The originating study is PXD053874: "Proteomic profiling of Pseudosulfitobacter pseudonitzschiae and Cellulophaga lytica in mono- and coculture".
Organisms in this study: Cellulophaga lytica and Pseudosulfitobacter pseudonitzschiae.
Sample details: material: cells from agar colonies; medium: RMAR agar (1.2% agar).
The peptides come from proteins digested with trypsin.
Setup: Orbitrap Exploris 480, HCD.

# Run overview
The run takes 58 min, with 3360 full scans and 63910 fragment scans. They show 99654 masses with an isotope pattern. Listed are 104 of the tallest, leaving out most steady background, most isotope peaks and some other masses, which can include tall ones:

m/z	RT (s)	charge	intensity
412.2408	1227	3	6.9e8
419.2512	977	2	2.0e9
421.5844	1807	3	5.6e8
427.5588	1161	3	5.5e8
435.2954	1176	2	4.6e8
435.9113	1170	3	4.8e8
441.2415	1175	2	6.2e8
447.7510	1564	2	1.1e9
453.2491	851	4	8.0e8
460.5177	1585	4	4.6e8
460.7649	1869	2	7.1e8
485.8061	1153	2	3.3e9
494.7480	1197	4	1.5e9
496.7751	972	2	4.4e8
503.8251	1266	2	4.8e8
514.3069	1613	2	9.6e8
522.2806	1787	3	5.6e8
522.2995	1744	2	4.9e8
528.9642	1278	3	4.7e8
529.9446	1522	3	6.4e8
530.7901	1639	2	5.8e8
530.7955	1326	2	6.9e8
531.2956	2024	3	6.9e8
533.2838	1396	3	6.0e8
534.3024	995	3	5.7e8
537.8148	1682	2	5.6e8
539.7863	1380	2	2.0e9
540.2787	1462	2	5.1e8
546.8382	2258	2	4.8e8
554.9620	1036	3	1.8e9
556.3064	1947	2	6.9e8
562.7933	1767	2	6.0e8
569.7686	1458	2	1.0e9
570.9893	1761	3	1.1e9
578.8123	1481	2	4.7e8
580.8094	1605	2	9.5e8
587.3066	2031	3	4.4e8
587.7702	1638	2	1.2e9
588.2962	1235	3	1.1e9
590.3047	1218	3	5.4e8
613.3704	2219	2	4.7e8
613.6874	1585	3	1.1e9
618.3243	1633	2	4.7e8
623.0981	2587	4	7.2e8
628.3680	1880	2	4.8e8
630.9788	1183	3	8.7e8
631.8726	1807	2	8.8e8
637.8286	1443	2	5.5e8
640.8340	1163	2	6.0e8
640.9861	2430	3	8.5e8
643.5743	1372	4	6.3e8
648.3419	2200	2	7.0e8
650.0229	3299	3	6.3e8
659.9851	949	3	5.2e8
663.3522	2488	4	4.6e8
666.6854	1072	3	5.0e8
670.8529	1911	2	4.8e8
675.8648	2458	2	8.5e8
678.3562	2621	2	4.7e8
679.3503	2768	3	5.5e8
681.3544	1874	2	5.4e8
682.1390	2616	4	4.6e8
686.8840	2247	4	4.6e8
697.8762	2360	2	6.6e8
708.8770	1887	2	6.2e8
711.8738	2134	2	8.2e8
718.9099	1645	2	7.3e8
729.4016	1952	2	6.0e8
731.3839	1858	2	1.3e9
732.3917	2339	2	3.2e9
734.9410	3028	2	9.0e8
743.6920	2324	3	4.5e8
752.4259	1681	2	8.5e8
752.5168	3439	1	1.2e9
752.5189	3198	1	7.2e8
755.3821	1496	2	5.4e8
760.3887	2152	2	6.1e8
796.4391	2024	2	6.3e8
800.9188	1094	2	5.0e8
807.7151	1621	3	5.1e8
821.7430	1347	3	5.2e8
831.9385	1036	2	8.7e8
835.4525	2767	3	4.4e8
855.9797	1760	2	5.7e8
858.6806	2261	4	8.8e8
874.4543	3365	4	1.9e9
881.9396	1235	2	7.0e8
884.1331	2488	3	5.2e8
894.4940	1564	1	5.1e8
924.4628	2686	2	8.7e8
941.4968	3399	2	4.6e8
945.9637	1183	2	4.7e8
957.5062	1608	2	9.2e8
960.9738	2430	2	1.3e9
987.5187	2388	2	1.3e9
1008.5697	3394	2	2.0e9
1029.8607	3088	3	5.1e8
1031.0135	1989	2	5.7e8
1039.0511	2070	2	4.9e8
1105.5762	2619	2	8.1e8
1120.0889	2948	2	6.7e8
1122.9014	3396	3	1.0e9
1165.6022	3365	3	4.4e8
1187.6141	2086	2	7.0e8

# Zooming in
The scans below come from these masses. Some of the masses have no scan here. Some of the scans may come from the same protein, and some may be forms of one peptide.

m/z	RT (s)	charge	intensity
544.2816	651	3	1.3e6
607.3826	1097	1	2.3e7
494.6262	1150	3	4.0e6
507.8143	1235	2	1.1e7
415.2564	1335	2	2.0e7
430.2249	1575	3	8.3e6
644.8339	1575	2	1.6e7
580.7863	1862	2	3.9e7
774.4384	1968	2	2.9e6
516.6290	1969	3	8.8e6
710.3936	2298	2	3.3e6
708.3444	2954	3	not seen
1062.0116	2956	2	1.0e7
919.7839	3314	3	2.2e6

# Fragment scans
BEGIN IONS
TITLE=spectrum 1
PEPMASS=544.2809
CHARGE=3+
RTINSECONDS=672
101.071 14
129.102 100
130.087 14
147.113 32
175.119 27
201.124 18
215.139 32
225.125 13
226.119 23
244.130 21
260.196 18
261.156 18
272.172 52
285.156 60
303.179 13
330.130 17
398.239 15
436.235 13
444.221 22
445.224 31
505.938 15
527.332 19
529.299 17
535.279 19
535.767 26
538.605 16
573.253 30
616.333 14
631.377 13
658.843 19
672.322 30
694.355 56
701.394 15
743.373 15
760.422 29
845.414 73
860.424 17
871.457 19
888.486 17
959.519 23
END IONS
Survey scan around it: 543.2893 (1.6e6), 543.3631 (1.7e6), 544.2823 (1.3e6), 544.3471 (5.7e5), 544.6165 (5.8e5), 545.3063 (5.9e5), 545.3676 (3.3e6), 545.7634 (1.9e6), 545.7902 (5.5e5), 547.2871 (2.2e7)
Peptide matches:
* DKAEEVAQEEKINK (confidence 0.99)
Protein: Protein GrpE (grpE, F0RHR0)
Ions assigned:
101.071: imm(Q)
129.102: y1-H2O
130.087: y1-NH3
147.113: y1
226.119: b2-H2O
244.130: b2
261.156: y2
330.130: int(AEE)
436.235: y7-NH3++
505.938: y13+++
538.605: parent-NH3+++
573.253: b5
631.377: y5
658.843: y11++
672.322: b6
694.355: y12++
760.422: y6
871.457: y7-NH3
888.486: y7
959.519: y8

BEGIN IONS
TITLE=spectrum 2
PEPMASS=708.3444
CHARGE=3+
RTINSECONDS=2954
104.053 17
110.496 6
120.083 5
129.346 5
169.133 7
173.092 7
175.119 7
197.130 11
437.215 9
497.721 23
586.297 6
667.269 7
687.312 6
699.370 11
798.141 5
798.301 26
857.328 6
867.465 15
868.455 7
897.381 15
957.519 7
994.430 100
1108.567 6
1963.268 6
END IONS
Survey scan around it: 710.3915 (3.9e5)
Peptide matches:
* TAGQEVIVSMLPVMDDFDR (confidence 0.90)
Protein: Protein GrpE (grpE, F0RHR0)
Ions assigned:
104.053: imm(M)
120.083: imm(F)
169.133: int(PV-CO)
173.092: b2
175.119: y1
197.130: int(PV)
437.215: y3
497.721: y8++
667.269: y5
699.370: b7
867.465: b9-H2O
897.381: y7
994.430: y8

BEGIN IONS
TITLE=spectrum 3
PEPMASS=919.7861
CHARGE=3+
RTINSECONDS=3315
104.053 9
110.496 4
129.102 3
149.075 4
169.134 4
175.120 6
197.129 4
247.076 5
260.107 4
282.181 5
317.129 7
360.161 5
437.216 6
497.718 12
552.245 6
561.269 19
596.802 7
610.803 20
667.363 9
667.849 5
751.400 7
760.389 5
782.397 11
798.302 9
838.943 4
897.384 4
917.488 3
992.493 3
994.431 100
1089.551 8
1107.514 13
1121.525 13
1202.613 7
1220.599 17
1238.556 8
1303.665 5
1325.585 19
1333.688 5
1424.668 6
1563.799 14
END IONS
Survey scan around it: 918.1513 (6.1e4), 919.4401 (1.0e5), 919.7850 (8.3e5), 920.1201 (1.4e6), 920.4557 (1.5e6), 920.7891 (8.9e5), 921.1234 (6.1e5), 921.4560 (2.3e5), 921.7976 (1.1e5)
Compared with scan 2, the neutral mass is about 634.33 Da heavier. Shared peaks include scan 2's y1, y3, y7, y8 and y8++. Moved by the same mass: scan 2's b7 to 1333.688 (b12 here).
Peptide matches:
* MDLFKTAGQEVIVSMLPVMDDFDR (confidence 0.99)
Protein: Protein GrpE (grpE, F0RHR0)
Ions assigned:
104.053: imm(M)
169.134: int(PV-CO)
175.120: y1
197.129: int(PV)
247.076: b2
360.161: b3
437.216: y3
497.718: y8++
552.245: y4
561.269: b10++
610.803: b11++
751.400: b14-H2O++
760.389: b14++
798.302: y6
897.384: y7
992.493: b9
994.431: y8
1107.514: y9
1121.525: b10
1220.599: b11
1238.556: y10
1325.585: y11
1333.688: b12
1424.668: y12

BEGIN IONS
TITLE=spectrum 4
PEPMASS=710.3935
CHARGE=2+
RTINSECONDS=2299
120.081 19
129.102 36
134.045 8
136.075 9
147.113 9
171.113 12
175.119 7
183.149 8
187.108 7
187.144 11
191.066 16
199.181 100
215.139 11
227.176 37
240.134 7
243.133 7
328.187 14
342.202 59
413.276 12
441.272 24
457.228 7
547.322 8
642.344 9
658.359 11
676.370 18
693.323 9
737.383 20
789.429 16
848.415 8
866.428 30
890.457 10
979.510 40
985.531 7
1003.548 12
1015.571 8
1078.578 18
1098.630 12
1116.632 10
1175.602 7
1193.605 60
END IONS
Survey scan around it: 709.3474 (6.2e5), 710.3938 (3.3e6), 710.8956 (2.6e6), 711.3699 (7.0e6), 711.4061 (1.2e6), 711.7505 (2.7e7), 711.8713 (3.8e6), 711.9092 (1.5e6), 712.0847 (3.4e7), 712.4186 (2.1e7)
Peptide matches:
* IIDVIEKGFTLGD (confidence 0.99)
Protein: Protein GrpE (grpE, F0RHR0)
Ions assigned:
120.081: imm(F)
134.045: y1
171.113: int(LG)
187.144: int(TL-CO)
191.066: y2
199.181: a2
215.139: int(TL)
227.176: b2
243.133: int(IE)
328.187: int(IDV)
342.202: b3
413.276: a4
441.272: b4
457.228: int(DVIE)
737.383: y7
848.415: y8-H2O
866.428: y8
979.510: y9
1078.578: y10
1116.632: b10
1175.602: y11-H2O
1193.605: y11

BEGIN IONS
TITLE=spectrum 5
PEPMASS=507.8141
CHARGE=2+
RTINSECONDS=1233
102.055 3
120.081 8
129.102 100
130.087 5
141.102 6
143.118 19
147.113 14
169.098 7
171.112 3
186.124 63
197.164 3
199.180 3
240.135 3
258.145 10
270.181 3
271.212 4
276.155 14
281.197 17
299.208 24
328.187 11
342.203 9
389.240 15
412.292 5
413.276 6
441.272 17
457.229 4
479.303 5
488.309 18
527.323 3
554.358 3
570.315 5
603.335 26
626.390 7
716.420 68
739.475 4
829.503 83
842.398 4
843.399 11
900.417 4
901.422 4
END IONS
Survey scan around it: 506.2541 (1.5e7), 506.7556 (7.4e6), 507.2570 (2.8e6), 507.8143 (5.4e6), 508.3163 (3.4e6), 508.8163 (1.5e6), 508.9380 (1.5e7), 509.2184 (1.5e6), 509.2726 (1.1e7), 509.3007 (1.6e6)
Peptide matches:
* GKIIDVIEK (confidence 0.99)
Protein: Protein GrpE (grpE, F0RHR0)
Ions assigned:
102.055: imm(E)
129.102: y1-H2O
130.087: y1-NH3
147.113: y1
169.098: b2-NH3
186.124: b2
258.145: y2-H2O
271.212: a3
276.155: y2
281.197: b3-H2O
299.208: b3
328.187: int(IDV)
342.203: int(IID)
389.240: y3
412.292: b4
441.272: int(IIDV)
457.229: int(DVIE)
479.303: y8++
488.309: y4
527.323: b5
603.335: y5
626.390: b6
716.420: y6
739.475: b7
829.503: y7

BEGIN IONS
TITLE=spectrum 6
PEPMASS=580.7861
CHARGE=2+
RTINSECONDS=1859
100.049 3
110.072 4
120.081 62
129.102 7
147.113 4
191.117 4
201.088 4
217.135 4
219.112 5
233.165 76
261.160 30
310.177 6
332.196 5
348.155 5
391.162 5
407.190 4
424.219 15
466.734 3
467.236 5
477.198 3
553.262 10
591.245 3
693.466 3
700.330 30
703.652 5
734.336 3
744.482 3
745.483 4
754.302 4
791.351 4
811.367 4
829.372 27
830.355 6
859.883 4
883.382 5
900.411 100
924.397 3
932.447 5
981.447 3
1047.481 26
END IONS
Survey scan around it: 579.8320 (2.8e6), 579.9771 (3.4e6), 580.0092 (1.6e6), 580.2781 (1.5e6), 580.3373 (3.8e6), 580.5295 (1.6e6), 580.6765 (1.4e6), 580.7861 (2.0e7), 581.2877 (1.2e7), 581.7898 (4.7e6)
Peptide matches:
* LFAEFENYK (confidence 0.99)
Protein: Protein GrpE (grpE, F0RHR0)
Ions assigned:
120.081: imm(F)
129.102: y1-H2O
147.113: y1
191.117: int(FA-CO)
201.088: int(AE)
219.112: int(FA)
233.165: a2
261.160: b2
310.177: y2
332.196: b3
348.155: int(FAE)
391.162: int(FEN)
407.190: y3-NH3
424.219: y3
477.198: int(AEFE)
553.262: y4
700.330: y5
811.367: y6-H2O
829.372: y6
883.382: y7-NH3
900.411: y7
1047.481: y8

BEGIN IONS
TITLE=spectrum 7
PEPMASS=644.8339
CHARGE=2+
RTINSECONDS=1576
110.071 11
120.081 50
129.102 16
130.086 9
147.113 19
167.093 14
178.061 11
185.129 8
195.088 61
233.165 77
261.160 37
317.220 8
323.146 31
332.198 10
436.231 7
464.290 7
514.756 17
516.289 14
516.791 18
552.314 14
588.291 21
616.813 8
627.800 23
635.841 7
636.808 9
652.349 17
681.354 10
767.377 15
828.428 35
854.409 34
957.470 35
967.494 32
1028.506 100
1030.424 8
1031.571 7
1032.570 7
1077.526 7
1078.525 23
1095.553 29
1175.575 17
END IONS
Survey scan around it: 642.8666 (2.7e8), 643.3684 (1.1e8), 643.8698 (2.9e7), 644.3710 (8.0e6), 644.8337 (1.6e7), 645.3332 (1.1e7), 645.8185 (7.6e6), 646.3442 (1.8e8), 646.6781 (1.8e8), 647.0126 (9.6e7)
Compared with scan 6, the neutral mass is about 128.10 Da heavier. The peaks in common include scan 6's b2, b3 and y1. Shifted by that mass: that scan's y3 to 552.314 (y4 here), y4 to 681.354 (y5 here), y5 to 828.428 (y6 here), y6 to 957.470 (y7 here), y7 to 1028.506 (y8 here).
Peptide matches:
* LFAEFENYKK (confidence 0.99)
Protein: Protein GrpE (grpE, F0RHR0)
Ions assigned:
120.081: imm(F)
129.102: y1-H2O
130.086: y1-NH3
147.113: y1
233.165: a2
261.160: b2
332.198: b3
514.756: y8++
552.314: y4
588.291: y9++
681.354: y5
828.428: y6
957.470: y7
1028.506: y8
1175.575: y9

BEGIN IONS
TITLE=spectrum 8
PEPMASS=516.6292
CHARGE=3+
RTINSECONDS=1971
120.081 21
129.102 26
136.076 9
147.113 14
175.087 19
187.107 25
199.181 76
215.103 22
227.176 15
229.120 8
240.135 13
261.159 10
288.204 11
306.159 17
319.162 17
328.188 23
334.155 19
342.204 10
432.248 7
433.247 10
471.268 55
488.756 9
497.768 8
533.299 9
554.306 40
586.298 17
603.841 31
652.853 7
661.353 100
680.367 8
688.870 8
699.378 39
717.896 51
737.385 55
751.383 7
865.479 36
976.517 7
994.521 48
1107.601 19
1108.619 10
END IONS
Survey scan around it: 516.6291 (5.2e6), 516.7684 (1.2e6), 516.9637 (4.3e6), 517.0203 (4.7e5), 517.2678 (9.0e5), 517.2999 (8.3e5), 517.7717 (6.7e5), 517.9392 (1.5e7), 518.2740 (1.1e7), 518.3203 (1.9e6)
Compared with scan 4, this peptide measures about 128.09 Da heavier. The peaks in common include that scan's b2 and b3. Moved by the same mass: that scan's y2 to 319.162 (y3 here), y7 to 865.479 (y8 here), y8 to 994.521 (y9 here), y9 to 1107.601 (y10 here).
Peptide matches:
* IIDVIEKGFTLGDK (confidence 0.99)
Protein: Protein GrpE (grpE, F0RHR0)
Ions assigned:
120.081: imm(F)
129.102: y1-H2O
147.113: y1
187.107: int(DV-CO)
199.181: a2
215.103: int(DV)
227.176: b2
229.120: int(ID)
319.162: y3
328.188: int(IDV)
342.204: b3
432.248: y4
433.247: y8++
488.756: y9-H2O++
497.768: y9++
533.299: y5
554.306: y10++
603.841: y11++
661.353: y12++
680.367: y6
717.896: y13++
737.385: y7
865.479: y8
976.517: y9-H2O
994.521: y9
1107.601: y10

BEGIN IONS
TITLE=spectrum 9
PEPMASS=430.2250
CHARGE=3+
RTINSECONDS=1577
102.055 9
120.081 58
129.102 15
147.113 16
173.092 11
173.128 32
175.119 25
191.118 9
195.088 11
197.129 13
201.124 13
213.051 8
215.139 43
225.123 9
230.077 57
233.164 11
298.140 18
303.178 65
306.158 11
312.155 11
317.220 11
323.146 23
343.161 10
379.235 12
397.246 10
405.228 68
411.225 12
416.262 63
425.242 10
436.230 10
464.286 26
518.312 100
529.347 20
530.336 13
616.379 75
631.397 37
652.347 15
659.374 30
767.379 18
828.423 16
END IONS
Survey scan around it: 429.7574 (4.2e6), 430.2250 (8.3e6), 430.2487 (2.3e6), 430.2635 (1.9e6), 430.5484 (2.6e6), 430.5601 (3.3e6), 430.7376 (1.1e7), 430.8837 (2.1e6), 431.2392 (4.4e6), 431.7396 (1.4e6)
Peptide matches:
* GHQLSNGMFGIK (confidence 0.85)
Protein: Large ribosomal subunit protein uL16 (rplP, F0REZ9)
Ions assigned:
120.081: imm(F)
129.102: y1-H2O
147.113: y1
195.088: b2
317.220: y3
323.146: b3
436.230: b4
464.286: y4
652.347: y6
Probably co-isolated: DNILVMR [z=2] - y1 175.119, b2 230.077, y2 306.158, b3 343.161, y3 405.228, y4 518.312, y5 631.397

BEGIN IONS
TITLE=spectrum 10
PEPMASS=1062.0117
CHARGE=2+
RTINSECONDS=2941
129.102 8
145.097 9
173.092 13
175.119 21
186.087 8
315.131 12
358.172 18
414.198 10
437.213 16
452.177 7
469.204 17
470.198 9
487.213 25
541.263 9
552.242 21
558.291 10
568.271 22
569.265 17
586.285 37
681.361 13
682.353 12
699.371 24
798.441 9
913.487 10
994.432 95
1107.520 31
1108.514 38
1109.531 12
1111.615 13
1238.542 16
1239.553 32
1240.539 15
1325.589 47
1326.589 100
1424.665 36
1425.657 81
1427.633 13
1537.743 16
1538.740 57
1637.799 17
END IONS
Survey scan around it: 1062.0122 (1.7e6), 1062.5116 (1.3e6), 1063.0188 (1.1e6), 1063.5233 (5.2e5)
The same neutral mass as scan 2, at another charge and at about the same time. Recurring here: that scan's b2, b7, y1, y3 and y8.
Peptide matches:
* TAGQEVIVSMLPVMDDFDR (confidence 0.99)
Protein: Protein GrpE (grpE, F0RHR0)
Ions assigned:
145.097: a2
173.092: b2
175.119: y1
186.087: int(GQ)
315.131: int(GQE)
358.172: b4
414.198: int(GQEV)
437.213: y3
469.204: b5-H2O
487.213: b5
552.242: y4
558.291: a6
568.271: b6-H2O
569.265: b6-NH3
586.285: b6
681.361: b7-H2O
682.353: b7-NH3
699.371: b7
798.441: b8
994.432: y8
1107.520: y9
1108.514: y9 isotope
1238.542: y10
1325.589: y11
1424.665: y12
1537.743: y13

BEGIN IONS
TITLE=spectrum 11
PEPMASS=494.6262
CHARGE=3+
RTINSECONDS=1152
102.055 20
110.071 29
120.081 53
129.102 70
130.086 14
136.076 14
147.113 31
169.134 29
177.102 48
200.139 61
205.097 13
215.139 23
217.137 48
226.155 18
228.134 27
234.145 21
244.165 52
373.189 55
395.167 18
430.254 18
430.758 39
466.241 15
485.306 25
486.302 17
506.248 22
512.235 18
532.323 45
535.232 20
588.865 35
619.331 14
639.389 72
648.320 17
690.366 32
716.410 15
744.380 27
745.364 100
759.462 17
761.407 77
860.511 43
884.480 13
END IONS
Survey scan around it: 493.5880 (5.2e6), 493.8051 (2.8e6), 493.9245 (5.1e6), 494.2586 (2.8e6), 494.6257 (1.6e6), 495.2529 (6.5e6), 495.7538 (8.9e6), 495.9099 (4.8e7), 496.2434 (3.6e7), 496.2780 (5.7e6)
Peptide matches:
* GFTLGDKIIRHPK (confidence 0.90)
Protein: Protein GrpE (grpE, F0RHR0)
Ions assigned:
110.071: imm(H)
120.081: imm(F)
129.102: y1-H2O
130.086: y1-NH3
147.113: y1
177.102: a2
205.097: b2
226.155: y2-H2O
244.165: y2
532.323: y9++
588.865: y10++
639.389: y11++

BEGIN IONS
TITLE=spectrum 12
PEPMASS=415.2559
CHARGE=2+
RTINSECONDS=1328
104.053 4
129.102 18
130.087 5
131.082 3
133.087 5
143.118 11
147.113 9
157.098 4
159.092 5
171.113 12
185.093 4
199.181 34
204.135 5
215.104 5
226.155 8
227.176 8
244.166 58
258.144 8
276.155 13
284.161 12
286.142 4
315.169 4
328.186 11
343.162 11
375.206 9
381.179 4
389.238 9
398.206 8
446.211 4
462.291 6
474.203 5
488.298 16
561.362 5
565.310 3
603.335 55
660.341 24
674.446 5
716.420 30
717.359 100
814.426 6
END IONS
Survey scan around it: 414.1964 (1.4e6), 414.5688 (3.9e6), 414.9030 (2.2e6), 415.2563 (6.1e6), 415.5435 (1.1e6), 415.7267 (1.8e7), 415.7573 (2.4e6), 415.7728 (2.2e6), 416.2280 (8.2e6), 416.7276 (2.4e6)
Compared with scan 5, this peptide measures about 185.12 Da lighter. Recurring here: that scan's y1, y2, y3, y5 and y6. Moved by the same mass: scan 5's b4 to 227.176 (b2 here).
Peptide matches:
* IIDVIEK (confidence 0.99)
Protein: Protein GrpE (grpE, F0RHR0)
Ions assigned:
129.102: y1-H2O
130.087: y1-NH3
147.113: y1
199.181: a2
227.176: b2
258.144: y2-H2O
276.155: y2
328.186: int(IDV)
389.238: y3
603.335: y5
716.420: y6
Probably co-isolated: LGGDLMPK [z=2] - b2 171.113, y2 244.166, b4 343.162, y3 375.206, y6 660.341, y7 717.359

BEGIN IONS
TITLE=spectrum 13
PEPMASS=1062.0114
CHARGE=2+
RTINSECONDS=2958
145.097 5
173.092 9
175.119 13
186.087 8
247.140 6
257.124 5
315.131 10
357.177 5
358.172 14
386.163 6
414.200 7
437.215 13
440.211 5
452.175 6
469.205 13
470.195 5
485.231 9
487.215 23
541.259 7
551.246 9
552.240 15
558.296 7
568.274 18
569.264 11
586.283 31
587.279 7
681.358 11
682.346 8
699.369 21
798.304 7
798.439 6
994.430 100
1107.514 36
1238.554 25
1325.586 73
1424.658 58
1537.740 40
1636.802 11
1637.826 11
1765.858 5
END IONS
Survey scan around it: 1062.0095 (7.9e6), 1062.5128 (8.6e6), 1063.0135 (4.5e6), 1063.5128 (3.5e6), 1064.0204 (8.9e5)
Same precursor as scan 10 and at about the same time. The peaks in common include that scan's y3, y4, y8, y9, y10, y11, y12 and y13.
Peptide matches:
* TAGQEVIVSMLPVMDDFDR (confidence 0.99)
Protein: Protein GrpE (grpE, F0RHR0)
Ions assigned:
145.097: a2
173.092: b2
175.119: y1
186.087: int(GQ)
257.124: int(AGQ)
315.131: int(GQE)
357.177: int(QEV)
358.172: b4
414.200: int(GQEV)
437.215: y3
469.205: b5-H2O
487.215: b5
552.240: y4
568.274: b6-H2O
586.283: b6
681.358: b7-H2O
682.346: b7-NH3
699.369: b7
798.304: y6
798.439: b8
994.430: y8
1107.514: y9
1238.554: y10
1325.586: y11
1424.658: y12
1537.740: y13
1636.802: y14
1765.858: y15

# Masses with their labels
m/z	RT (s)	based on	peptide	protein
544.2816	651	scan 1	DKAEEVAQEEKINK	grpE
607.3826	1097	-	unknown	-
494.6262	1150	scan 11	GFTLGDKIIRHPK	grpE
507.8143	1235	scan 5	GKIIDVIEK	grpE
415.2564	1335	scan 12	IIDVIEK	grpE
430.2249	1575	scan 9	GHQLSNGMFGIK	rplP
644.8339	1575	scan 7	LFAEFENYKK	grpE
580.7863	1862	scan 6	LFAEFENYK	grpE
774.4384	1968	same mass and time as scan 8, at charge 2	IIDVIEKGFTLGDK	grpE
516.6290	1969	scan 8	IIDVIEKGFTLGDK	grpE
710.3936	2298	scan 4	IIDVIEKGFTLGD	grpE
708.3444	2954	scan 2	TAGQEVIVSMLPVMDDFDR	grpE
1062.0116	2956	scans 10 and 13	TAGQEVIVSMLPVMDDFDR	grpE
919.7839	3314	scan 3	MDLFKTAGQEVIVSMLPVMDDFDR	grpE

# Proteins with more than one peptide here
- Scans 1, 2, 3, 4, 5, 6, 7, 8, 10, 11, 12 and 13: 10 peptides of Protein GrpE (grpE, F0RHR0). These scans cover residues 5-18, 57-66, 73-96 and 160-181 of its 186 residues.